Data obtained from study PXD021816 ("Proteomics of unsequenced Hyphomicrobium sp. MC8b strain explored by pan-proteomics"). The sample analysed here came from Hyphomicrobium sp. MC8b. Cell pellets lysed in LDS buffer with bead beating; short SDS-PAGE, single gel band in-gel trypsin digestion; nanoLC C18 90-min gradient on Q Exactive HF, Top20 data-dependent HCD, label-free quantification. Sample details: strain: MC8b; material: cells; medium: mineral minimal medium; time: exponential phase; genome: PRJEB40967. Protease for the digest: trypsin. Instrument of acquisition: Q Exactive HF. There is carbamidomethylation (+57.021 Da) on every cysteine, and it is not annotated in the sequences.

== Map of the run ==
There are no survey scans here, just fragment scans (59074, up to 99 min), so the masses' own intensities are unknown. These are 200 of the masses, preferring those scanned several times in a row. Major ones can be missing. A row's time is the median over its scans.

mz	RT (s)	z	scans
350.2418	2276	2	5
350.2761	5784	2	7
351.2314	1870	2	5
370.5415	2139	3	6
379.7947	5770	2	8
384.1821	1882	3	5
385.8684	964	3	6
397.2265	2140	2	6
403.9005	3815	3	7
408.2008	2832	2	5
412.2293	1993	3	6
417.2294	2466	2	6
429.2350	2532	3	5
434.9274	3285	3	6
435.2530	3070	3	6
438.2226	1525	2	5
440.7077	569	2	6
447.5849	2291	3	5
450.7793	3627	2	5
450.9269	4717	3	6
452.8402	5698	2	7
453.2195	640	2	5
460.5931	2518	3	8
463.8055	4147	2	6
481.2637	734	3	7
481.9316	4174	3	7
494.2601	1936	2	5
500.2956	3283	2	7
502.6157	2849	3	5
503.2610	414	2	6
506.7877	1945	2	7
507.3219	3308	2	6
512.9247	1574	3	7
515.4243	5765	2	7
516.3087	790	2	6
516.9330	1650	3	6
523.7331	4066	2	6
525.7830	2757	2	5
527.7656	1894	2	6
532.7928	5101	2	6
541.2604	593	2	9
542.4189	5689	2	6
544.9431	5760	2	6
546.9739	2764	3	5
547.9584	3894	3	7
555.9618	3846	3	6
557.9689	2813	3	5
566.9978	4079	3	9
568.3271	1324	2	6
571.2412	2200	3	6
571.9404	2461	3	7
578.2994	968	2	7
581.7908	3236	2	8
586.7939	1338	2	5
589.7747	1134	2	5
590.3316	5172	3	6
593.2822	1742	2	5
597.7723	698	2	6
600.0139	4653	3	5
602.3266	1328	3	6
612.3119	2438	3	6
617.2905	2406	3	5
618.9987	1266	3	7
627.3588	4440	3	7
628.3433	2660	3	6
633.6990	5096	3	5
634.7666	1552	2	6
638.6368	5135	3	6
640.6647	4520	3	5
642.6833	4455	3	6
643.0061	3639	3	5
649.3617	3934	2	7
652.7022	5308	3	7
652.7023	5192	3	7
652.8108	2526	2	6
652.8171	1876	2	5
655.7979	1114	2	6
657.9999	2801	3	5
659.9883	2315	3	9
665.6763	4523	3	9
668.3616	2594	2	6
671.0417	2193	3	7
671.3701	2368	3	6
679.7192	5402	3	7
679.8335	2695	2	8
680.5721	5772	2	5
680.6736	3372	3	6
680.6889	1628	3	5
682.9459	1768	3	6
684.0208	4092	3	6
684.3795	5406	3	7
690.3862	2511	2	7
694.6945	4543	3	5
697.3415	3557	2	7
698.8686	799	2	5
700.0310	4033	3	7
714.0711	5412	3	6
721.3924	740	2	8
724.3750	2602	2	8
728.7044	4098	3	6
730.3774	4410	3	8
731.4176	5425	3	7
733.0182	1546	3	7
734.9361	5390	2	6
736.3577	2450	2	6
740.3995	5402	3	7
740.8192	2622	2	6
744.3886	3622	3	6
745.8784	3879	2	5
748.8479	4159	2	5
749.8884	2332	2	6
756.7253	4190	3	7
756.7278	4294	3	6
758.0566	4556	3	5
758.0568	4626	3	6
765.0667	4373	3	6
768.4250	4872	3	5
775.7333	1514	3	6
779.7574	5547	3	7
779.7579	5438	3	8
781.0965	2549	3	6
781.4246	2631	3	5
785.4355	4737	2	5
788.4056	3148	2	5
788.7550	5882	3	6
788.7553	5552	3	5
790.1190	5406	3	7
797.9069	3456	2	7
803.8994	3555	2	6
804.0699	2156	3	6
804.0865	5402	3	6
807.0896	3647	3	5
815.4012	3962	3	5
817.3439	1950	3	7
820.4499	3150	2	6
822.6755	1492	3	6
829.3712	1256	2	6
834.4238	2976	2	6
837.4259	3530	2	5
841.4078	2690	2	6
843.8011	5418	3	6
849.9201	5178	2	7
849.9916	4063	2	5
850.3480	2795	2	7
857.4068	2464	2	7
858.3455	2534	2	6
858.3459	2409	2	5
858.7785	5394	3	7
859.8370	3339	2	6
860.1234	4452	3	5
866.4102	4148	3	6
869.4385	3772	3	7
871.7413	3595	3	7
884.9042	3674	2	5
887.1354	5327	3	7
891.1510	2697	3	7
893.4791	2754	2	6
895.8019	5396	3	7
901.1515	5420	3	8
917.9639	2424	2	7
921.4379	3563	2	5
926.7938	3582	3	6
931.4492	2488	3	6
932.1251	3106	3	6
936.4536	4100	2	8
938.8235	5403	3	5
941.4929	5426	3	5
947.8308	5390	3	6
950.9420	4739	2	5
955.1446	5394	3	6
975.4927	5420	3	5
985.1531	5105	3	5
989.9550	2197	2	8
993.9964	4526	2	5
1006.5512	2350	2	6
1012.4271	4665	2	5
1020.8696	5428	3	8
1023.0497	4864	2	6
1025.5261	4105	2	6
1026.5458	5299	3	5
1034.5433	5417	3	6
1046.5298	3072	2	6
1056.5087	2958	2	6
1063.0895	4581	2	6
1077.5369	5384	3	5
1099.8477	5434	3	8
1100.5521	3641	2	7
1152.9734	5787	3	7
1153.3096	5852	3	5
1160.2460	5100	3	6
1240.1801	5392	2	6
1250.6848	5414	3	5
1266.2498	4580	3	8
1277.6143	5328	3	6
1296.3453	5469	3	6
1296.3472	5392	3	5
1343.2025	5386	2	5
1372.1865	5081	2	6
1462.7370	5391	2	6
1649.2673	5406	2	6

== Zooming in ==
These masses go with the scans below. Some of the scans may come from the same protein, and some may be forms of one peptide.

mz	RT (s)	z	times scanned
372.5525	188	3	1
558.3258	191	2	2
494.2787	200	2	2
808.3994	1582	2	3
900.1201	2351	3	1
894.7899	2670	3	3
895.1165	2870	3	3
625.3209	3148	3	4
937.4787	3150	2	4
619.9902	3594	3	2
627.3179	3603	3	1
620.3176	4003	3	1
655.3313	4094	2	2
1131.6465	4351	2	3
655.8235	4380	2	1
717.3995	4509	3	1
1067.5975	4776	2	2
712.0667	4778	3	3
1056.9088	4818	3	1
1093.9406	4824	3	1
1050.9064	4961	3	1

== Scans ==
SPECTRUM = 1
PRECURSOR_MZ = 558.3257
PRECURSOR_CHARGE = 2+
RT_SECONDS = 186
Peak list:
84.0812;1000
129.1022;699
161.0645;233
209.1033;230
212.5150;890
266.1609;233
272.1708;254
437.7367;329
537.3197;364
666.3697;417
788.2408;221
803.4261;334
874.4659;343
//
Ranked matches:
#1 KLAHEHKPR, 0.99
Fragment matches:
ion	m/z
y(2)	272.1708
y(4)	537.3197
y(5)	666.3697
y(6)	803.4261
y(7)	874.4659
y(7)^2	437.7367
immonium K-17	84.0812

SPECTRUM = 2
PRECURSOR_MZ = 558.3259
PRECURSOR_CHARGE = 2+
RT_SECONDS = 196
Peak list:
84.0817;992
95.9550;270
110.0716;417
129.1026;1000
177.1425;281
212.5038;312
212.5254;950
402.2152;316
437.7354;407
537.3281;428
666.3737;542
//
Same precursor as scan 1 and at about the same time. Shared peaks include scan 1's y(4), y(5) and y(7)^2.
Ranked matches:
#1 KLAHEHKPR, 0.99
Fragment matches:
ion	m/z
y(4)	537.3281
y(5)	666.3737
y(6)^2	402.2152
y(7)^2	437.7354
immonium K-17	84.0817
immonium H	110.0716

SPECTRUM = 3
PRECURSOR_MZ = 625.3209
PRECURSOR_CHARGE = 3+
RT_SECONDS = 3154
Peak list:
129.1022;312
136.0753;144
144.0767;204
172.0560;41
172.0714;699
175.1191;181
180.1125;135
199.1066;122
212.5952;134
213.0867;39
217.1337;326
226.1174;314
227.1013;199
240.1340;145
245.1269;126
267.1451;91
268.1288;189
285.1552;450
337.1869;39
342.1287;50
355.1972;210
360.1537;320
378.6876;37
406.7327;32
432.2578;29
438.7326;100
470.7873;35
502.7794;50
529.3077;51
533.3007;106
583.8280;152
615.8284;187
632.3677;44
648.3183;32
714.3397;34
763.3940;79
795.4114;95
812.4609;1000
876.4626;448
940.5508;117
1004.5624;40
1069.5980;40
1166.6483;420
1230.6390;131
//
Ranked matches:
#1 NGIPFDPEKPM[Oxidation]VTSGIR, 0.99
Fragment matches:
ion	m/z
y(1)	175.1191
y(4)	432.2578
y(5)	533.3007
y(6)	632.3677
y(8)	876.4626
y(8)^2	438.7326
y(9)	1004.5624
y(9)^2	502.7794
y(11)	1230.6390
y(11)^2	615.8284
y(14)^2	795.4114
b(2)	172.0714
b(3)	285.1552
y(8)-64	812.4609
y(8)-64^2	406.7327
y(9)-64	940.5508
y(10)-64	1069.5980
y(11)-64	1166.6483
y(11)-64^2	583.8280
b(3)-18	267.1451
b(3)-17	268.1288
a(2)	144.0767
internal-PEK-18	337.1869
internal-DPE	342.1287
internal-PEK	355.1972
internal-PFD	360.1537
internal-PFDPEK	714.3397

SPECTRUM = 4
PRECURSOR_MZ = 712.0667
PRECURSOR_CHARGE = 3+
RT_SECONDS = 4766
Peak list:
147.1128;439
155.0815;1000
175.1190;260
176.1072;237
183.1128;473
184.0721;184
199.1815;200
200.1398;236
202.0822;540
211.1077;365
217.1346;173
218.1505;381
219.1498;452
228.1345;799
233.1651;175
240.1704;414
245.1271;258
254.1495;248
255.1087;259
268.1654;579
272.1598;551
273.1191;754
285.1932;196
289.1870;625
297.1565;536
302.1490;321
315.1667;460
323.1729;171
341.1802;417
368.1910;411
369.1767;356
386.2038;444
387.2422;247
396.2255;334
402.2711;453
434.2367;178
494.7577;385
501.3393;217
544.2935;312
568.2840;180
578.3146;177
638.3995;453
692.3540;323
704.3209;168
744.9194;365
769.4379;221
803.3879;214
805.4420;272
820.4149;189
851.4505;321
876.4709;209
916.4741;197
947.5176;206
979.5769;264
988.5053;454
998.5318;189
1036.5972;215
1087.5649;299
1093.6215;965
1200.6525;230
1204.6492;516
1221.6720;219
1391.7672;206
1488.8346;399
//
Ranked matches:
#1 INSAIFPGIQGGPLMHVIAAK, 0.99
Fragment matches:
ion	m/z
y(1)	147.1128
y(2)	218.1505
y(3)	289.1870
y(4)	402.2711
y(5)	501.3393
y(6)	638.3995
y(7)	769.4379
y(9)	979.5769
y(10)	1036.5972
y(11)	1093.6215
y(12)	1221.6720
y(15)	1488.8346
y(15)^2	744.9194
b(2)	228.1345
b(3)	315.1667
b(4)	386.2038
y(3)-17	272.1598
y(12)-17	1204.6492
b(2)-17	211.1077
b(3)-18	297.1565
b(4)-18	368.1910
b(4)-17	369.1767
a(2)	200.1398
internal-PG	155.0815
internal-NS-18	184.0721
internal-NS	202.0822
internal-FP-28	217.1346
internal-FP	245.1271
internal-NSA-18	255.1087
internal-PGI	268.1654
internal-NSA	273.1191
internal-FPG	302.1490
internal-PGIQ	396.2255
internal-PLMHV	578.3146

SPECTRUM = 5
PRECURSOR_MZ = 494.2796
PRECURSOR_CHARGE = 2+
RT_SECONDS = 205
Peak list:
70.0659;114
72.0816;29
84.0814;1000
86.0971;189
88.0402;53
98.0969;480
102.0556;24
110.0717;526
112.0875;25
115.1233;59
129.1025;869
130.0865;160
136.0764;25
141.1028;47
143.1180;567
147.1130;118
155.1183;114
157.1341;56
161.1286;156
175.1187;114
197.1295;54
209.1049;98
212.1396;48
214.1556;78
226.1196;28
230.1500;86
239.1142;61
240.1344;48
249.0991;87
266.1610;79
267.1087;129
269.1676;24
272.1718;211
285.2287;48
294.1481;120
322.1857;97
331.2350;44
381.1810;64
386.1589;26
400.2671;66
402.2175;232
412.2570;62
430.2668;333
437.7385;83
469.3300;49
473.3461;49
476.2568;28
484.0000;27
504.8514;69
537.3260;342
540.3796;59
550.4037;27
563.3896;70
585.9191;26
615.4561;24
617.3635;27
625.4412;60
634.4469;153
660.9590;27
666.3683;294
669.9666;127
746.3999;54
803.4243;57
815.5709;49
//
Against scan 1, the neutral mass is about 128.09 Da lighter. The peaks in common include that scan's y(2), y(4), y(5), y(6) and y(7)^2.
Ranked matches:
#1 LAHEHKPR, 0.99
Fragment matches:
ion	m/z
y(1)	175.1187
y(2)	272.1718
y(3)	400.2671
y(4)	537.3260
y(4)^2	269.1676
y(5)	666.3683
y(6)	803.4243
y(6)^2	402.2175
y(7)^2	437.7385
b(3)	322.1857
b(4)^2	226.1196
a(2)	157.1341
immonium P	70.0659
immonium K-17	84.0814
immonium L/I	86.0971
immonium E	102.0556
immonium H	110.0717
immonium R-17	112.0875

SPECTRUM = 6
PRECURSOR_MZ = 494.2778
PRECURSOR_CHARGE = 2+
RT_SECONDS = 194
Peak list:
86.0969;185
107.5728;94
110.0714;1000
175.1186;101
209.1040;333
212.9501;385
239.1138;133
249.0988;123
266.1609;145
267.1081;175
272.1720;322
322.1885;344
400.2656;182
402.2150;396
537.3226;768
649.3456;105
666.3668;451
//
The same precursor as scan 5 and at about the same time. The peaks in common include that scan's b(3), y(1), y(2), y(3), y(4), y(5) and y(6)^2.
Ranked matches:
#1 LAHEHKPR, 0.99
Fragment matches:
ion	m/z
y(1)	175.1186
y(2)	272.1720
y(3)	400.2656
y(4)	537.3226
y(5)	666.3668
y(6)^2	402.2150
b(3)	322.1885
y(5)-17	649.3456
internal-AH	209.1040
internal-HE-28	239.1138
internal-HE-18	249.0988
internal-HK	266.1609
internal-HE	267.1081
immonium L/I	86.0969
immonium H	110.0714

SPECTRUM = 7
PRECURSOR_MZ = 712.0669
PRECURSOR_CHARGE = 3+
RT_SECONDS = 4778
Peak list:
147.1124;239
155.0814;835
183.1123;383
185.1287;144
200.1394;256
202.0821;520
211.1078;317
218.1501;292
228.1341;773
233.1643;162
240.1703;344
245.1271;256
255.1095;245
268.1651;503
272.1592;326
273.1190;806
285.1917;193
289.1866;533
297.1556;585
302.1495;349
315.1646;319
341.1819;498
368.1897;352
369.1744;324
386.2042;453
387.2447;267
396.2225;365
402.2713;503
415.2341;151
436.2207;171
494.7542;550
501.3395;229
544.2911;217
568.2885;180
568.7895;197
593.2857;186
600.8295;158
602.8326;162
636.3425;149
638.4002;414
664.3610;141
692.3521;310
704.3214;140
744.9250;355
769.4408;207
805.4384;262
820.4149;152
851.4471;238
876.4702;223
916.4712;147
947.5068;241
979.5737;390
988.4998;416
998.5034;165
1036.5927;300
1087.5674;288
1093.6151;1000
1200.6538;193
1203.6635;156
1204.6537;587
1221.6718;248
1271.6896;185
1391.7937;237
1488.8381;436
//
Same precursor as scan 4 and at about the same time. Recurring here: scan 4's y(6), y(7), y(9), y(10), y(11), y(12), y(15) and y(15)^2.
Ranked matches:
#1 INSAIFPGIQGGPLMHVIAAK, 0.99
Fragment matches:
ion	m/z
y(1)	147.1124
y(2)	218.1501
y(3)	289.1866
y(4)	402.2713
y(5)	501.3395
y(6)	638.4002
y(7)	769.4408
y(9)	979.5737
y(10)	1036.5927
y(11)	1093.6151
y(12)	1221.6718
y(14)	1391.7937
y(15)	1488.8381
y(15)^2	744.9250
b(2)	228.1341
b(3)	315.1646
b(4)	386.2042
y(3)-17	272.1592
y(12)-17	1204.6537
y(12)-17^2	602.8326
b(2)-17	211.1078
b(3)-18	297.1556
b(4)-18	368.1897
b(4)-17	369.1744
a(2)	200.1394
internal-PG	155.0814
internal-AI	185.1287
internal-NS	202.0821
internal-FP	245.1271
internal-NSA-18	255.1095
internal-PGI	268.1651
internal-NSA	273.1190
internal-FPG	302.1495
internal-PGIQ	396.2225
internal-IFPG	415.2341

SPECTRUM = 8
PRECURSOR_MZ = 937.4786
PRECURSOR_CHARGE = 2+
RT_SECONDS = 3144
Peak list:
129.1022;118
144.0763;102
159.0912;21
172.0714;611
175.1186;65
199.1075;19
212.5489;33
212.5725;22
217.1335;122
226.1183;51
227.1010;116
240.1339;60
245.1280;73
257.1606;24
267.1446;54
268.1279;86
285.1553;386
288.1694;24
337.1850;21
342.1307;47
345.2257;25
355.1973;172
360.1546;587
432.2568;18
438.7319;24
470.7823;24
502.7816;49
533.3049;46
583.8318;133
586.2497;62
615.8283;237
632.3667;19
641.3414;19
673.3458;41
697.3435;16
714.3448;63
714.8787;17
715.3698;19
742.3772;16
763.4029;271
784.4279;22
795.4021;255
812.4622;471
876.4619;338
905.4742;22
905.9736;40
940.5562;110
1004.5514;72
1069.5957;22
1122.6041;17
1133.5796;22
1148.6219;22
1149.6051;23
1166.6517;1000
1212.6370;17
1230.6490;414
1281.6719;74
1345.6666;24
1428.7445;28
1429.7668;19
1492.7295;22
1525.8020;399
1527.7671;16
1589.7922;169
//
The same neutral mass as scan 3, in a different charge state and at about the same time. The peaks in common include scan 3's y(6), y(8), y(8)^2, y(9), y(9)^2, y(11), y(11)^2 and y(14)^2.
Ranked matches:
#1 NGIPFDPEKPM[Oxidation]VTSGIR, 0.99
Fragment matches:
ion	m/z
y(1)	175.1186
y(3)	345.2257
y(4)	432.2568
y(5)	533.3049
y(6)	632.3667
y(8)	876.4619
y(8)^2	438.7319
y(9)	1004.5514
y(9)^2	502.7816
y(10)	1133.5796
y(11)	1230.6490
y(11)^2	615.8283
y(12)	1345.6666
y(12)^2	673.3458
y(13)	1492.7295
y(14)	1589.7922
y(14)^2	795.4021
b(2)	172.0714
b(3)	285.1553
y(8)-64	812.4622
y(9)-64	940.5562
y(9)-64^2	470.7823
y(10)-64	1069.5957
y(11)-64	1166.6517
y(11)-18	1212.6370
y(11)-64^2	583.8318
y(12)-64	1281.6719
y(12)-64^2	641.3414
y(13)-64	1428.7445
y(14)-64	1525.8020
y(14)-64^2	763.4029
b(3)-18	267.1446
b(3)-17	268.1279
a(2)	144.0763
a(3)	257.1606
prec-64^2	905.4742
internal-PE-28	199.1075
internal-PF-28	217.1335
internal-PE	227.1010
internal-PF	245.1280
internal-PEK-18	337.1850
internal-DPE	342.1307
internal-PEK	355.1973
internal-PFD	360.1546
internal-PFDPE	586.2497
internal-PFDPEK	714.3448
prec-64^2 isotope	905.9736

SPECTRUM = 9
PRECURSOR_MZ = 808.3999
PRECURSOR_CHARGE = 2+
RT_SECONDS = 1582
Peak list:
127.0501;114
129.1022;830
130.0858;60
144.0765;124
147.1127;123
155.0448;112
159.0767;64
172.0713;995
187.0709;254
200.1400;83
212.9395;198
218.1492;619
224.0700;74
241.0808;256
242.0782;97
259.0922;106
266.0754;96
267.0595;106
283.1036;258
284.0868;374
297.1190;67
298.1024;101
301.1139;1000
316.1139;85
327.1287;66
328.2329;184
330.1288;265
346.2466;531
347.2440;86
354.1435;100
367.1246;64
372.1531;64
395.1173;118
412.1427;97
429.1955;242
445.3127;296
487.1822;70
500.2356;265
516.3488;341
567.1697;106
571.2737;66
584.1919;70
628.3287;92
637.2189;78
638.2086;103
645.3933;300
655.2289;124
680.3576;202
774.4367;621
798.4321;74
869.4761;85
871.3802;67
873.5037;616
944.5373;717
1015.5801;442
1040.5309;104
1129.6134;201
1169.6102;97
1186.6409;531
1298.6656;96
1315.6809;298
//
Ranked matches: none found

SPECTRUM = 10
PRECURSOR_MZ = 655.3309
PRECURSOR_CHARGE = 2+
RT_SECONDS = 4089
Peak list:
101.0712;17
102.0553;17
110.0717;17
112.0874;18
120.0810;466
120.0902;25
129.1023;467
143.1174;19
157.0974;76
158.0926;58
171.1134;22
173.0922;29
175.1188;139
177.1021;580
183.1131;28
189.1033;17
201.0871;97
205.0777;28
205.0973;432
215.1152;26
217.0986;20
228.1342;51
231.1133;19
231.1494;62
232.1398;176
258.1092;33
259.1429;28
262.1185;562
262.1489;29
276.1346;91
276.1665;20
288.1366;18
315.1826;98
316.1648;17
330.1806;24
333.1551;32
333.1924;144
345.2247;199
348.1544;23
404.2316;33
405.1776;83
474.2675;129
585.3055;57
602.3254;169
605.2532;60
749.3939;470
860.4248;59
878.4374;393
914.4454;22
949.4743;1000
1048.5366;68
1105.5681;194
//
Ranked matches:
#1 GFGVAEFQEIGR, 0.99
Fragment matches:
ion	m/z
y(1)	175.1188
y(2)	232.1398
y(3)	345.2247
y(4)	474.2675
y(5)	602.3254
y(6)	749.3939
y(7)	878.4374
y(8)	949.4743
y(9)	1048.5366
y(10)	1105.5681
b(2)	205.0973
b(3)	262.1185
y(1)-17	158.0926
y(2)-17	215.1152
y(7)-18	860.4248
a(2)	177.1021
internal-GV-28	129.1023
internal-VA-28	143.1174
internal-GV	157.0974
internal-VA	171.1134
internal-AE-28	173.0922
internal-AE	201.0871
internal-GVA	228.1342
internal-QE	258.1092
internal-FQ	276.1346
internal-AEF	348.1544
internal-EFQ	405.1776
immonium Q	101.0712
immonium E	102.0553
immonium R-17	112.0874
immonium F	120.0810

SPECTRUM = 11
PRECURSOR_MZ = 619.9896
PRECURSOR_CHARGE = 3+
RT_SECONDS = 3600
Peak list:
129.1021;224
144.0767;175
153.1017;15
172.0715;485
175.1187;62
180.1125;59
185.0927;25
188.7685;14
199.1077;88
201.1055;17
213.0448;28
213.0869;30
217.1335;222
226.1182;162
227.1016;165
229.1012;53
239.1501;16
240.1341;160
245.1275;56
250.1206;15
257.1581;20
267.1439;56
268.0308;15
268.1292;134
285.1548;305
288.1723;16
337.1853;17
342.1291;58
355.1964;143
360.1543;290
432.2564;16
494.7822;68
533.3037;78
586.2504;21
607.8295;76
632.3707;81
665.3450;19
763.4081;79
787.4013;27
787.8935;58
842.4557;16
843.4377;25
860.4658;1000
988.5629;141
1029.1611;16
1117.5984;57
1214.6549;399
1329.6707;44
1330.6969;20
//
Against scan 3, this peptide measures about 15.99 Da lighter. Shared peaks include that scan's b(2), b(3), y(1), y(4), y(5) and y(6). Shifted by that mass, divided by the ion's charge: that scan's y(8) to 860.4658, y(9) to 988.5629, y(9)^2 to 494.7822, y(11) to 1214.6549, y(11)^2 to 607.8295.
Ranked matches:
#1 NGIPFDPEKPMVTSGIR, 0.99
Fragment matches:
ion	m/z
y(1)	175.1187
y(4)	432.2564
y(5)	533.3037
y(6)	632.3707
y(7)	763.4081
y(8)	860.4658
y(9)	988.5629
y(9)^2	494.7822
y(10)	1117.5984
y(11)	1214.6549
y(11)^2	607.8295
y(12)	1329.6707
y(12)^2	665.3450
y(14)^2	787.4013
b(2)	172.0715
b(3)	285.1548
y(8)-18	842.4557
y(8)-17	843.4377
b(3)-18	267.1439
b(3)-17	268.1292
a(2)	144.0767
a(3)	257.1581
internal-DP-28	185.0927
internal-PE-28	199.1077
internal-PM-28	201.1055
internal-DP	213.0869
internal-PF-28	217.1335
internal-PE	227.1016
internal-PM	229.1012
internal-PF	245.1275
internal-PEK-18	337.1853
internal-DPE	342.1291
internal-PEK	355.1964
internal-PFD	360.1543
internal-PFDPE	586.2504

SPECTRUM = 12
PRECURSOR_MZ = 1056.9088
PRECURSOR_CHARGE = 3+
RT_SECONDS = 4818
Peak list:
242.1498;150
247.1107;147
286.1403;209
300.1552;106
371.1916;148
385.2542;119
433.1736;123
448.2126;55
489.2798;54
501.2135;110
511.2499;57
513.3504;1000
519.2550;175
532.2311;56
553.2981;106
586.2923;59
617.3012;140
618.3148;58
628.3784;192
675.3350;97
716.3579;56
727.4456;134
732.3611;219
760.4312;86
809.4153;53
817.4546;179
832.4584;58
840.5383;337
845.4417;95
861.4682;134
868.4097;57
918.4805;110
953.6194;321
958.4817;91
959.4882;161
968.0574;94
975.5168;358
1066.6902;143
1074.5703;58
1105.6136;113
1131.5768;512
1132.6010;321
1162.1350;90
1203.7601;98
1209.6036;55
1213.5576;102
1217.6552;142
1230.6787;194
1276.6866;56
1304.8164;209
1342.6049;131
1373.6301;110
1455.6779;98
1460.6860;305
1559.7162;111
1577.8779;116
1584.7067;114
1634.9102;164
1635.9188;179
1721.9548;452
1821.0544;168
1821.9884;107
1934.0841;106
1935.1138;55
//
Ranked matches:
#1 ALGEVM[Oxidation]VQNGFALVSGGTDTHLILVDLRPK as its M+2 isotope, 0.98
Fragment matches:
ion	m/z
y(4)	513.3504
y(5)	628.3784
y(6)	727.4456
y(7)	840.5383
y(8)	953.6194
y(9)	1066.6902
y(10)	1203.7601
y(11)	1304.8164
y(14)	1577.8779
y(15)	1634.9102
y(16)	1721.9548
y(16)^2	861.4682
y(17)	1821.0544
y(18)	1934.0841
y(22)^2	1162.1350
b(3)	242.1498
b(4)	371.1916
b(6)	617.3012
b(7)	716.3579
b(9)	958.4817
y(23)-17^2	1217.6552
b(6)-64	553.2981
internal-VM[Oxidation]	247.1107
internal-GEV	286.1403
internal-LGE	300.1552
internal-GEVM[Oxidation]	433.1736
b(9) isotope	959.4882
y(15) isotope	1635.9188

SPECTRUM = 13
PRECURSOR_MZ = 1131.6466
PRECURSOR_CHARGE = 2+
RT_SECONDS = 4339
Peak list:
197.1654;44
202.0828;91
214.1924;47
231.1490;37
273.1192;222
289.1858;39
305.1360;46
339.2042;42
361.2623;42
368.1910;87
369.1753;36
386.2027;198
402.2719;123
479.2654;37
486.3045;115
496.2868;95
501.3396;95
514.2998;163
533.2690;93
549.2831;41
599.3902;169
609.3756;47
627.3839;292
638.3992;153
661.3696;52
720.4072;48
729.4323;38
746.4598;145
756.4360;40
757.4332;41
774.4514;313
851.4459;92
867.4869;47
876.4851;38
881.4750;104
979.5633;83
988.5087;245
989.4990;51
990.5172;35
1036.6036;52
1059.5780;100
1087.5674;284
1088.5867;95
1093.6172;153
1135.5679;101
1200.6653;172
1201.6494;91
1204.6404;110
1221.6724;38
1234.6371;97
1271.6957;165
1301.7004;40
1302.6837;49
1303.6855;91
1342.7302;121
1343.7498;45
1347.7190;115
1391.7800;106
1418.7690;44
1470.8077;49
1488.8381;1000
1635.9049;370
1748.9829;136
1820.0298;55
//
Relative to scan 7, this peptide measures about 128.10 Da heavier. The peaks in common include that scan's y(5), y(6), y(9), y(10), y(11), y(12), y(14) and y(15). Moved by the same mass: that scan's b(4) to 514.2998 (b(5) here).
Ranked matches:
#1 KINSAIFPGIQGGPLMHVIAAK, 0.99
Fragment matches:
ion	m/z
y(3)	289.1858
y(4)	402.2719
y(5)	501.3396
y(6)	638.3992
y(9)	979.5633
y(10)	1036.6036
y(11)	1093.6172
y(12)	1221.6724
y(14)	1391.7800
y(15)	1488.8381
y(16)	1635.9049
y(17)	1748.9829
y(18)	1820.0298
b(5)	514.2998
b(6)	627.3839
b(7)	774.4514
b(17)^2	881.4750
y(12)-17	1204.6404
b(3)-17	339.2042
b(5)-18	496.2868
b(6)-18	609.3756
b(7)-18	756.4360
b(7)-17	757.4332
a(2)	214.1924
a(5)	486.3045
a(6)	599.3902
a(7)	746.4598
internal-NS	202.0828
internal-NSA	273.1192
internal-INSA	386.2027

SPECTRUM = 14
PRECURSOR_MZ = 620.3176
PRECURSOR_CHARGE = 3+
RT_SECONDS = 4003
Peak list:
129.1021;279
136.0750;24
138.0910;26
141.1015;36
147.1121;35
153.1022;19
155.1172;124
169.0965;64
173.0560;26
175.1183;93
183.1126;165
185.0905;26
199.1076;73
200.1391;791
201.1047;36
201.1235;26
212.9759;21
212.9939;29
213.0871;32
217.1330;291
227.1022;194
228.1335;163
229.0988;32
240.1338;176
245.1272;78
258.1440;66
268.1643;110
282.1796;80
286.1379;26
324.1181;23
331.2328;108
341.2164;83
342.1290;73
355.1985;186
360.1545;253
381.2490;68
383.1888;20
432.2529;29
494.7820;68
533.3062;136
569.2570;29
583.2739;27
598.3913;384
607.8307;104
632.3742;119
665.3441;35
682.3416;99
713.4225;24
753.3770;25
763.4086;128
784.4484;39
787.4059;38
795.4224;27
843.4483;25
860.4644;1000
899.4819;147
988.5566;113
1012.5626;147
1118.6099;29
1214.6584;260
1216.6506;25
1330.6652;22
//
Compared with scan 11, this peptide measures about 0.98 Da heavier. The peaks in common include that scan's y(7), y(8), y(9), y(9)^2, y(11), y(11)^2, y(12)^2 and y(14)^2. Shifted by that mass: scan 11's b(2) to 173.0560, b(3) to 286.1379.
Ranked matches:
#1 N[Deamidated]GIPFDPEKPMVTSGIR, 0.95
Fragment matches:
ion	m/z
y(1)	175.1183
y(4)	432.2529
y(5)	533.3062
y(6)	632.3742
y(7)	763.4086
y(8)	860.4644
y(9)	988.5566
y(9)^2	494.7820
y(11)	1214.6584
y(11)^2	607.8307
y(12)^2	665.3441
y(14)^2	787.4059
b(2)	173.0560
b(3)	286.1379
b(4)	383.1888
y(8)-17	843.4483
a(3)	258.1440
a(4)	355.1985
internal-GIP	268.1643
internal-DPE-18	324.1181
internal-DPE	342.1290
internal-PFD	360.1545

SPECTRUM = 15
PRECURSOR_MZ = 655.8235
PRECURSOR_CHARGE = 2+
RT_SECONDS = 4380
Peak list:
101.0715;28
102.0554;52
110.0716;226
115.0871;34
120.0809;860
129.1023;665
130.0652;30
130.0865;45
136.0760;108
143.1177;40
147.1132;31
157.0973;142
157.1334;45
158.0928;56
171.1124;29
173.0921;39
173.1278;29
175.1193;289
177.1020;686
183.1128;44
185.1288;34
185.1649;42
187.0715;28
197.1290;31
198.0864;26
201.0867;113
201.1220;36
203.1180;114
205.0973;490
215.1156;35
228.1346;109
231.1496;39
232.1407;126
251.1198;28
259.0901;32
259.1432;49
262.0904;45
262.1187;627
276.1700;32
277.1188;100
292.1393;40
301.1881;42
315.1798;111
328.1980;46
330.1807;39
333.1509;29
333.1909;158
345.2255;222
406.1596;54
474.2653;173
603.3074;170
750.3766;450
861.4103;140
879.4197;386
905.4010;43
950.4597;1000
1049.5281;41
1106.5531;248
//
Compared with scan 10, the neutral mass is about 0.99 Da heavier. Recurring here: scan 10's b(2), b(3), y(1), y(2), y(3) and y(4). Moved by the same mass: that scan's y(5) to 603.3074, y(6) to 750.3766, y(7) to 879.4197, y(8) to 950.4597, y(9) to 1049.5281.
Ranked matches:
#1 GFGVAEFQ[Deamidated]EIGR, 0.99
Fragment matches:
ion	m/z
y(1)	175.1193
y(2)	232.1407
y(3)	345.2255
y(4)	474.2653
y(5)	603.3074
y(6)	750.3766
y(7)	879.4197
y(8)	950.4597
y(9)	1049.5281
y(10)	1106.5531
b(2)	205.0973
b(3)	262.1187
y(1)-17	158.0928
y(2)-17	215.1156
y(3)-17	328.1980
y(7)-18	861.4103
a(2)	177.1020
internal-GV-28	129.1023
internal-VA-28	143.1177
internal-GV	157.0973
internal-VA	171.1124
internal-AE-28	173.0921
internal-AE	201.0867
internal-GVA	228.1346
internal-EF	277.1188
internal-EFQ[Deamidated]	406.1596
immonium E	102.0554
immonium F	120.0809

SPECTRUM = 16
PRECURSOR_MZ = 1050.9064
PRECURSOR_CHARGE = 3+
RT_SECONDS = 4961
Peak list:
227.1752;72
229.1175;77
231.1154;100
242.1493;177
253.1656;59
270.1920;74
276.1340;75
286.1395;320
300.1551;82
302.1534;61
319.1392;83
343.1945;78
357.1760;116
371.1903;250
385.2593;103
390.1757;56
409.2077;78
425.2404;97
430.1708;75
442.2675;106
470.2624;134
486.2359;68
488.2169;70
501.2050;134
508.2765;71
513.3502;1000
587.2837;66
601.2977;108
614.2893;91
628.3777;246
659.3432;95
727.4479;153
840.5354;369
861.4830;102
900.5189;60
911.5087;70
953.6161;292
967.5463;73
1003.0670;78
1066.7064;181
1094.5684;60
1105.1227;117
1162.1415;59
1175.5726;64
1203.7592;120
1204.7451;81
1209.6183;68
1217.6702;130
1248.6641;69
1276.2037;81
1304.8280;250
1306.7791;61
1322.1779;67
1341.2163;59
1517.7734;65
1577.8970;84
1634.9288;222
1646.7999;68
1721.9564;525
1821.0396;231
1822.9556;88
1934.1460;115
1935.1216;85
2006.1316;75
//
Ranked matches:
#1 ALGEVMVQNGFALVSGGTDTHLILVDLRPK, 0.99
Fragment matches:
ion	m/z
y(4)	513.3502
y(5)	628.3777
y(6)	727.4479
y(7)	840.5354
y(8)	953.6161
y(9)	1066.7064
y(10)	1203.7592
y(11)	1304.8280
y(14)	1577.8970
y(15)	1634.9288
y(16)	1721.9564
y(16)^2	861.4830
y(17)	1821.0396
y(18)^2	967.5463
y(19)^2	1003.0670
y(21)^2	1105.1227
y(22)^2	1162.1415
y(25)^2	1341.2163
b(3)	242.1493
b(4)	371.1903
b(5)	470.2624
b(6)	601.2977
y(23)-17^2	1217.6702
a(5)	442.2675
internal-LI	227.1752
internal-EV	229.1175
internal-VM	231.1154
internal-LR	270.1920
internal-GFA	276.1340
internal-GEV	286.1395
internal-LGE	300.1551
internal-NGF	319.1392
internal-NGFA	390.1757

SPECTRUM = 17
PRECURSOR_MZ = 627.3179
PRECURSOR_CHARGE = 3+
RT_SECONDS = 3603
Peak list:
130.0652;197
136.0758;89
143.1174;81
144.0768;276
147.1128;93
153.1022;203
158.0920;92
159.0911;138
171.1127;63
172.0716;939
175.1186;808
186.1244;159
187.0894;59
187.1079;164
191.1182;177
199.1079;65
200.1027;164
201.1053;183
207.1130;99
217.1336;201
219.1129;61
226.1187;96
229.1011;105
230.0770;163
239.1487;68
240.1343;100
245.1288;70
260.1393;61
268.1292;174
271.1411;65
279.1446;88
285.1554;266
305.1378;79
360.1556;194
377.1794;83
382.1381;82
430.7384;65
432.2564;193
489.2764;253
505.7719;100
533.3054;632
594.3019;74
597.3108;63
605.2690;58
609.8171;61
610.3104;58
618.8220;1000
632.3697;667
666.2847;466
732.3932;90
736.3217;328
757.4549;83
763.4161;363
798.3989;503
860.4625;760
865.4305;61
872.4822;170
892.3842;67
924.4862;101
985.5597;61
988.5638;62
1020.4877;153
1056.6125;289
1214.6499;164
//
Against scan 11, this peptide measures about 21.98 Da heavier. Recurring here: scan 11's y(1), y(4), y(5), y(6), y(7), y(8), y(9) and y(11). Moved by the same mass, divided by the ion's charge: that scan's y(14)^2 to 798.3989.
Ranked matches:
#1 NGIPFDPEKPMVTSGIR + a sodium ion in place of a proton (+21.982 Da) (site open), 0.90
Fragment matches:
ion	m/z
y(1)	175.1186
y(4)	432.2564
y(5)	533.3054
y(6)	632.3697
y(7)	763.4161
y(8)	860.4625
y(8)^2	430.7384
y(9)	988.5638
y(11)	1214.6499
y(14)^2	798.3989
b(2)	172.0716
b(3)	285.1554
b(6)	666.2847
b(8)	892.3842
b(9)	1020.4877
y(1)-17	158.0920
b(3)-17	268.1292
a(2)	144.0768
internal-GI-28	143.1174
internal-GI	171.1127
internal-PM-28	201.1053
internal-PF-28	217.1336
internal-PM	229.1011
internal-PF	245.1288
internal-PFD[Cation:Na]	382.1381

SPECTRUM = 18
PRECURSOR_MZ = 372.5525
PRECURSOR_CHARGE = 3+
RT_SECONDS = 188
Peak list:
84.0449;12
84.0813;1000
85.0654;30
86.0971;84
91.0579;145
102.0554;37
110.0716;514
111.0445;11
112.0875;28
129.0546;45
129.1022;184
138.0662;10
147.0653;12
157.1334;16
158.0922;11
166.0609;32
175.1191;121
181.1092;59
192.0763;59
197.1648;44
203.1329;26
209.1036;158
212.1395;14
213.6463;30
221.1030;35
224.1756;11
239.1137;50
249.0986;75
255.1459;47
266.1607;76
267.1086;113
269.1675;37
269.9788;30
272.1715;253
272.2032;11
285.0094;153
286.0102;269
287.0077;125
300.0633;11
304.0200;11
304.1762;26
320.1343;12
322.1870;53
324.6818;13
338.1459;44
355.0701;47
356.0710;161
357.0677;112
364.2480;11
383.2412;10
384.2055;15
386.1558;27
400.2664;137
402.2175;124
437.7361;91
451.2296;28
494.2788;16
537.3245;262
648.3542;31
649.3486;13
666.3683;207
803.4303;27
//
Same neutral mass as scan 1, at another charge and at about the same time. Recurring here: scan 1's y(2), y(4), y(5), y(6) and y(7)^2.
Ranked matches:
#1 KLAHEHKPR, 0.99
Fragment matches:
ion	m/z
y(1)	175.1191
y(2)	272.1715
y(3)	400.2664
y(4)	537.3245
y(4)^2	269.1675
y(5)	666.3683
y(6)	803.4303
y(6)^2	402.2175
y(7)^2	437.7361
y(8)^2	494.2788
y(1)-17	158.0922
y(2)-17	255.1459
y(3)-17	383.2412
y(5)-18	648.3542
y(5)-17	649.3486
y(5)-18^2	324.6818
b(2)-18	224.1756
internal-AHE-18	320.1343
internal-LAH	322.1870
internal-AHE	338.1459
internal-LAHE	451.2296
immonium E-18	84.0449
immonium K-17	84.0813
immonium L/I	86.0971
immonium E	102.0554
immonium H	110.0716
immonium R-17	112.0875

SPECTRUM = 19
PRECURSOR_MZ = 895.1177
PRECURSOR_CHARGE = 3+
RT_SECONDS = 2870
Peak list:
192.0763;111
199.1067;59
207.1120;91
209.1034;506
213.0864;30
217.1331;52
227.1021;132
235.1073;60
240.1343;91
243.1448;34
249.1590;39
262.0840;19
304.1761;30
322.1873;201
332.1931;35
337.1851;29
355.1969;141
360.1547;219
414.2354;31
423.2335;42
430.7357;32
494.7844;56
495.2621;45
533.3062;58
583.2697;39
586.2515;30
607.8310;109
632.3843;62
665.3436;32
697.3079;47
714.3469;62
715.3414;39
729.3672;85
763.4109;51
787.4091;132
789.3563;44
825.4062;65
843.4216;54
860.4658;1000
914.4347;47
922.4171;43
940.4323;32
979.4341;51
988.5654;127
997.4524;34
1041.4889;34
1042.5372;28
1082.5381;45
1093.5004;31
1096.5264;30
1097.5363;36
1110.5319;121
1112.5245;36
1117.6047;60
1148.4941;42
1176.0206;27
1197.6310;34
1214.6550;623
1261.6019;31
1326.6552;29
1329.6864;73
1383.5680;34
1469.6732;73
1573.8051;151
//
Compared with scan 14, the neutral mass is about 824.40 Da heavier. Shared peaks include that scan's y(7), y(8), y(9), y(9)^2, y(11), y(11)^2, y(12)^2 and y(14)^2. Shifted by that mass: scan 14's b(2) to 997.4524 (b(9) here), b(3) to 1110.5319 (b(10) here).
Ranked matches:
#1 AHITCNKN[Deamidated]GIPFDPEKPMVTSGIR, 0.98
Fragment matches:
ion	m/z
y(5)	533.3062
y(7)	763.4109
y(8)	860.4658
y(8)^2	430.7357
y(9)	988.5654
y(9)^2	494.7844
y(10)	1117.6047
y(11)	1214.6550
y(11)^2	607.8310
y(12)	1329.6864
y(12)^2	665.3436
y(14)	1573.8051
y(14)^2	787.4091
b(2)	209.1034
b(3)	322.1873
b(4)	423.2335
b(5)	583.2697
b(6)	697.3079
b(7)	825.4062
b(8)	940.4323
b(9)	997.4524
b(10)	1110.5319
b(13)	1469.6732
y(11)-17	1197.6310
y(19)-17^2	1042.5372
b(3)-18	304.1761
b(8)-18	922.4171
b(9)-18	979.4341
b(10)-17	1093.5004
a(10)	1082.5381
internal-PE-28	199.1067
internal-DP	213.0864
internal-PE	227.1021
internal-NK	243.1448
internal-TC	262.0840
internal-PEK-18	337.1851
internal-PEK	355.1969
internal-PFD	360.1547
internal-KN[Deamidated]GI	414.2354
internal-PFDPE	586.2515
internal-PFDPEK	714.3469

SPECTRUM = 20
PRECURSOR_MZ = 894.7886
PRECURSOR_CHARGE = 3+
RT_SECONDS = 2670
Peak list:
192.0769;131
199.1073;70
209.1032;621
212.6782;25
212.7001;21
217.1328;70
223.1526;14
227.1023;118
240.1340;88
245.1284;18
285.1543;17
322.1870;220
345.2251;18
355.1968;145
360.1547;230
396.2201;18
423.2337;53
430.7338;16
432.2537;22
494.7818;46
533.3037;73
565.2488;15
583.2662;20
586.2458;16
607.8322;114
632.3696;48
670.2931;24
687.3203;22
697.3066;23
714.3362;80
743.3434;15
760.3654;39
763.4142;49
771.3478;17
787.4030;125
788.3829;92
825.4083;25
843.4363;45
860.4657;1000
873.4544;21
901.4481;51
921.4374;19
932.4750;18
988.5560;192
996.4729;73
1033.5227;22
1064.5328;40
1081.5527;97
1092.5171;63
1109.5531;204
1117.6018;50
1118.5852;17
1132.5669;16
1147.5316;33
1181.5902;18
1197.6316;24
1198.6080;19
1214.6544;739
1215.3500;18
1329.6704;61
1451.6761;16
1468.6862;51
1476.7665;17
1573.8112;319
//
Against scan 19, the neutral mass is about 0.99 Da lighter. Recurring here: that scan's y(9), y(9)^2, y(10), y(11), y(11)^2, y(12), y(14) and y(14)^2. Moved by the same mass: scan 19's b(9) to 996.4729, b(10) to 1109.5531, b(13) to 1468.6862.
Ranked matches:
#1 AHITCNKNGIPFDPEKPMVTSGIR, 0.99
Fragment matches:
ion	m/z
y(3)	345.2251
y(4)	432.2537
y(5)	533.3037
y(6)	632.3696
y(7)	763.4142
y(8)	860.4657
y(8)^2	430.7338
y(9)	988.5560
y(9)^2	494.7818
y(10)	1117.6018
y(11)	1214.6544
y(11)^2	607.8322
y(12)	1329.6704
y(13)	1476.7665
y(14)	1573.8112
y(14)^2	787.4030
b(2)	209.1032
b(3)	322.1870
b(4)	423.2337
b(5)	583.2662
b(6)	697.3066
b(7)	825.4083
b(9)	996.4729
b(10)	1109.5531
b(13)	1468.6862
y(8)-17	843.4363
y(11)-17	1197.6316
b(5)-18	565.2488
b(8)-18	921.4374
b(10)-17	1092.5171
b(13)-17	1451.6761
a(10)	1081.5527
internal-PE-28	199.1073
internal-PF-28	217.1328
internal-PE	227.1023
internal-PF	245.1284
internal-NGI	285.1543
internal-PEK	355.1968
internal-PFD	360.1547
internal-PFDPE	586.2458

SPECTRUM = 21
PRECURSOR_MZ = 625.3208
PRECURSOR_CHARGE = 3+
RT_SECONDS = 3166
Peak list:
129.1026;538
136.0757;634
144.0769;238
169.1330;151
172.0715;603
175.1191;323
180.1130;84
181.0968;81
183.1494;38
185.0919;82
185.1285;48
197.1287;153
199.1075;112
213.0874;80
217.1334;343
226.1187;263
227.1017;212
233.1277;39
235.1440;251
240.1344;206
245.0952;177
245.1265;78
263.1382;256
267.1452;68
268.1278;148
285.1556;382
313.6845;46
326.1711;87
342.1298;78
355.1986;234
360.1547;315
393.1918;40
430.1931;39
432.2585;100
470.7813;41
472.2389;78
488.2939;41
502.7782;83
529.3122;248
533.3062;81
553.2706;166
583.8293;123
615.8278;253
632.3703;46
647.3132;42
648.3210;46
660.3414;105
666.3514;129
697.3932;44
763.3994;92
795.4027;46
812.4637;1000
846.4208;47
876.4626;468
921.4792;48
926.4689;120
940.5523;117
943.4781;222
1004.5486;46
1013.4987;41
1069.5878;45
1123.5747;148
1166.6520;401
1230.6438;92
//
Same precursor as scan 3 and at about the same time. Recurring here: that scan's y(5), y(6), y(8), y(9), y(9)^2, y(11), y(11)^2 and y(14)^2.
Ranked matches:
#1 NGIPFDPEKPM[Oxidation]VTSGIR, 0.99
Fragment matches:
ion	m/z
y(1)	175.1191
y(4)	432.2585
y(5)	533.3062
y(6)	632.3703
y(8)	876.4626
y(9)	1004.5486
y(9)^2	502.7782
y(11)	1230.6438
y(11)^2	615.8278
y(14)^2	795.4027
b(2)	172.0715
b(3)	285.1556
y(8)-64	812.4637
y(9)-64	940.5523
y(9)-64^2	470.7813
y(11)-64	1166.6520
y(11)-64^2	583.8293
y(14)-64^2	763.3994
b(3)-18	267.1452
b(3)-17	268.1278
a(2)	144.0769
internal-DPE	342.1298
internal-PEK	355.1986
internal-PFD	360.1547

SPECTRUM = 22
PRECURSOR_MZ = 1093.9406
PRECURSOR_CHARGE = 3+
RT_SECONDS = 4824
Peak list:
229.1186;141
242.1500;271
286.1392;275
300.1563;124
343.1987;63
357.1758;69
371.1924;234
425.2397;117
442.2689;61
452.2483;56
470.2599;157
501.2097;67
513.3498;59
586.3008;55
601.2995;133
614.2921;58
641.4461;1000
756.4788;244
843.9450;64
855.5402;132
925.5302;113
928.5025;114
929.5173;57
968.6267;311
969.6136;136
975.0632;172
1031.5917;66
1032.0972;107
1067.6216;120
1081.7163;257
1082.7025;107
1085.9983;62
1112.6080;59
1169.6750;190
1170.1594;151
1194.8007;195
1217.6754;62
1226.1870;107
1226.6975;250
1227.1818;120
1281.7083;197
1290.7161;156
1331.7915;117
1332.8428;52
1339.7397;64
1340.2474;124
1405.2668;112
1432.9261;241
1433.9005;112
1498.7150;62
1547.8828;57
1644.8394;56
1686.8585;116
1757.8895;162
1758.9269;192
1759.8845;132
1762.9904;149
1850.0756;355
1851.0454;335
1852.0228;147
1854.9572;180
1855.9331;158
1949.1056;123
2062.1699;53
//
Ranked matches:
#1 ALGEVMVQNGFALVSGGTDTHLILVDLRPKK as its M+1 isotope, 0.95
Fragment matches:
ion	m/z
y(5)	641.4461
y(6)	756.4788
y(7)	855.5402
y(8)	968.6267
y(9)	1081.7163
y(10)	1194.8007
y(12)	1432.9261
y(16)	1762.9904
y(17)	1850.0756
y(17)^2	925.5302
y(18)	1949.1056
y(18)^2	975.0632
y(19)	2062.1699
y(19)^2	1031.5917
y(23)^2	1226.1870
y(25)^2	1339.7397
y(26)^2	1405.2668
b(3)	242.1500
b(4)	371.1924
b(5)	470.2599
b(6)	601.2995
y(23)-17^2	1217.6754
y(24)-17^2	1281.7083
b(5)-18	452.2483
a(4)	343.1987
a(5)	442.2689
internal-EV	229.1186
internal-GEV	286.1392
internal-LGE	300.1563
y(19)^2 isotope	1032.0972
y(23)^2 isotope	1226.6975
y(25)^2 isotope	1340.2474

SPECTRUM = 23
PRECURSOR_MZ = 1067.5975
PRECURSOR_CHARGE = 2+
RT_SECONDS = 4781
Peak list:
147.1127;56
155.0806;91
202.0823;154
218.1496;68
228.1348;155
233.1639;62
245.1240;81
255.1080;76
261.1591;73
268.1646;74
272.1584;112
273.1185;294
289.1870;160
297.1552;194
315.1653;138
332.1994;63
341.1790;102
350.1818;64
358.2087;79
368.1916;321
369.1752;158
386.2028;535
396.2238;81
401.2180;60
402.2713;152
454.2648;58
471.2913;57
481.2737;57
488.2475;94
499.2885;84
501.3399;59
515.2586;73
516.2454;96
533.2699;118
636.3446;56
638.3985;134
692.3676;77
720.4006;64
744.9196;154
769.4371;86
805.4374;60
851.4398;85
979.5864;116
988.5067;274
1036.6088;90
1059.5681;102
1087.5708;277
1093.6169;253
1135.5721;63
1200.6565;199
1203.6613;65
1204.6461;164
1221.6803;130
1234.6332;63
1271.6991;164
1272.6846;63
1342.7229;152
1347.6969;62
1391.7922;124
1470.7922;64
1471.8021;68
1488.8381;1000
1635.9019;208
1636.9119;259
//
The same neutral mass as scan 7, in a different charge state and at about the same time. Recurring here: that scan's y(7), y(9), y(10), y(11), y(12), y(14), y(15) and y(15)^2.
Ranked matches:
#1 INSAIFPGIQGGPLMHVIAAK, 0.99
Fragment matches:
ion	m/z
y(1)	147.1127
y(2)	218.1496
y(3)	289.1870
y(4)	402.2713
y(5)	501.3399
y(6)	638.3985
y(7)	769.4371
y(9)	979.5864
y(10)	1036.6088
y(11)	1093.6169
y(12)	1221.6803
y(14)	1391.7922
y(15)	1488.8381
y(15)^2	744.9196
y(16)	1635.9019
b(2)	228.1348
b(3)	315.1653
b(4)	386.2028
b(5)	499.2885
y(3)-17	272.1584
y(12)-17	1204.6461
y(15)-17	1471.8021
b(3)-18	297.1552
b(4)-18	368.1916
b(4)-17	369.1752
b(5)-18	481.2737
a(4)	358.2087
a(5)	471.2913
internal-PG	155.0806
internal-NS	202.0823
internal-IF-28	233.1639
internal-NSA-18	255.1080
internal-IF	261.1591
internal-PGI	268.1646
internal-NSA	273.1185
internal-AIF	332.1994
internal-PGIQ	396.2238
y(16) isotope	1636.9119

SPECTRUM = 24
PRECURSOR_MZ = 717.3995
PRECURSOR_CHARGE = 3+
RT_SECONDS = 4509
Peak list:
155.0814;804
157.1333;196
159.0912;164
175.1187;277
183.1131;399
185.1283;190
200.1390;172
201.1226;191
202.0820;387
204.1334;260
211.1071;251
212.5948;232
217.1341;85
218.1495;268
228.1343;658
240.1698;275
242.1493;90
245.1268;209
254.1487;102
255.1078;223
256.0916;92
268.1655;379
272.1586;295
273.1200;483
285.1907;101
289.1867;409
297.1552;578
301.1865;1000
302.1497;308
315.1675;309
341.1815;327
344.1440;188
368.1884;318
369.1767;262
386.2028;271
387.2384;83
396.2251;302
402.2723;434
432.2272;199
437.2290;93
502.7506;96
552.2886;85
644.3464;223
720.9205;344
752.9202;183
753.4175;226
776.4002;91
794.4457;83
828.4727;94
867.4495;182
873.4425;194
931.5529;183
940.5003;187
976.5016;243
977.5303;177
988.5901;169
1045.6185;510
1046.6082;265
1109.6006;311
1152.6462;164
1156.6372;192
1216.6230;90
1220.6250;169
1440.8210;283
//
Against scan 23, this peptide measures about 16.00 Da heavier. Recurring here: that scan's b(2), b(3), b(4), y(2), y(3) and y(4). Moved by the same mass, divided by the ion's charge: scan 23's y(11) to 1109.6006, y(15)^2 to 752.9202.
Ranked matches:
#1 INSAIFPGIQGGPLM[Oxidation]HVIAAK, 0.90
Fragment matches:
ion	m/z
y(2)	218.1495
y(3)	289.1867
y(4)	402.2723
y(11)	1109.6006
y(15)^2	752.9202
b(2)	228.1343
b(3)	315.1675
b(4)	386.2028
y(2)-17	201.1226
y(3)-17	272.1586
y(10)-64	988.5901
y(11)-64	1045.6185
y(15)-64^2	720.9205
b(2)-17	211.1071
b(3)-18	297.1552
b(4)-18	368.1884
b(4)-17	369.1767
a(2)	200.1390
internal-NSA-18	255.1078
internal-PGI	268.1655
internal-NSA	273.1200
internal-FPG	302.1497
internal-PGIQ	396.2251
y(15)^2 isotope	753.4175

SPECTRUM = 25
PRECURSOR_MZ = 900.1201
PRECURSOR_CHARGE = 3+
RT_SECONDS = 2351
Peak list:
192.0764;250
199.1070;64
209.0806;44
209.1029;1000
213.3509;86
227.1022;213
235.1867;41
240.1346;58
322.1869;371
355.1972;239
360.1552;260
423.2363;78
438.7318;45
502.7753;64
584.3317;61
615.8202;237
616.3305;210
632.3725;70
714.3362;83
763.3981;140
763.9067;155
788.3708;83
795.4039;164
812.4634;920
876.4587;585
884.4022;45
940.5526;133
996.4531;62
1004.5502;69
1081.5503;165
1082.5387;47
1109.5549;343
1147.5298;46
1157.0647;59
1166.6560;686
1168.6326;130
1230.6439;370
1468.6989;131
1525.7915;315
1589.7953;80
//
Compared with scan 20, this peptide measures about 15.99 Da heavier. Recurring here: scan 20's b(2), b(3), b(4), b(9), b(10), b(13) and y(6). Shifted by that mass, divided by the ion's charge: scan 20's y(8) to 876.4587, y(8)^2 to 438.7318, y(9) to 1004.5502, y(9)^2 to 502.7753, y(11) to 1230.6439.
Ranked matches:
#1 AHITCNKNGIPFDPEKPM[Oxidation]VTSGIR, 0.90
Fragment matches:
ion	m/z
y(6)	632.3725
y(8)	876.4587
y(8)^2	438.7318
y(9)	1004.5502
y(9)^2	502.7753
y(11)	1230.6439
y(11)^2	615.8202
y(14)	1589.7953
y(14)^2	795.4039
b(2)	209.1029
b(3)	322.1869
b(4)	423.2363
b(9)	996.4531
b(10)	1109.5549
b(13)	1468.6989
y(8)-64	812.4634
y(9)-64	940.5526
y(11)-64	1166.6560
y(14)-64	1525.7915
y(14)-64^2	763.3981
a(10)	1081.5503
internal-PE-28	199.1070
internal-PE	227.1022
internal-PEK	355.1972
internal-PFD	360.1552
y(14)-64^2 isotope	763.9067

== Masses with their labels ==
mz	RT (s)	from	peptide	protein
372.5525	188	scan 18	KLAHEHKPR	glyA
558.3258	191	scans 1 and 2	KLAHEHKPR	glyA
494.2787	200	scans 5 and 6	LAHEHKPR	glyA
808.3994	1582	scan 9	unassigned	-
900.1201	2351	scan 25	AHITCNKNGIPFDPEKPM[Oxidation]VTSGIR	glyA
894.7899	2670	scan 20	AHITCNKNGIPFDPEKPMVTSGIR	glyA
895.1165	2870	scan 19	AHITCNKN[Deamidated]GIPFDPEKPMVTSGIR	glyA
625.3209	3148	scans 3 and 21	NGIPFDPEKPM[Oxidation]VTSGIR	glyA
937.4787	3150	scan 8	NGIPFDPEKPM[Oxidation]VTSGIR	glyA
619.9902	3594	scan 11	NGIPFDPEKPMVTSGIR	glyA
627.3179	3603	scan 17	NGIPFDPEKPMVTSGIR with a sodium ion in place of a proton (+21.982 Da) (unlocalised)	glyA
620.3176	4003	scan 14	N[Deamidated]GIPFDPEKPMVTSGIR	glyA
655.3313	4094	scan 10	GFGVAEFQEIGR	glyA
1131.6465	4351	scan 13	KINSAIFPGIQGGPLMHVIAAK	glyA
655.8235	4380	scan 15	GFGVAEFQ[Deamidated]EIGR	glyA
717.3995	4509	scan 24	INSAIFPGIQGGPLM[Oxidation]HVIAAK	glyA
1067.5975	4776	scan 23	INSAIFPGIQGGPLMHVIAAK	glyA
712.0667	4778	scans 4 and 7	INSAIFPGIQGGPLMHVIAAK	glyA
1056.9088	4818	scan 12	ALGEVM[Oxidation]VQNGFALVSGGTDTHLILVDLRPK as its M+2 isotope	glyA
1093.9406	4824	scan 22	ALGEVMVQNGFALVSGGTDTHLILVDLRPKK as its M+1 isotope	glyA
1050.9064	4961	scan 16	ALGEVMVQNGFALVSGGTDTHLILVDLRPK	glyA

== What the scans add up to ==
- Scans 1, 2, 3, 4, 5, 6, 7, 8, 10, 11, 12, 13, 14, 15, 16, 17, 18, 19, 20, 21, 22, 23, 24 and 25: 9 peptides of Serine hydroxymethyltransferase (glyA, N0BCL8, Hyphomicrobium denitrificans). These scans cover residues 173-181, 262-283, 308-338, 351-374 and 384-395 of its 434 residues.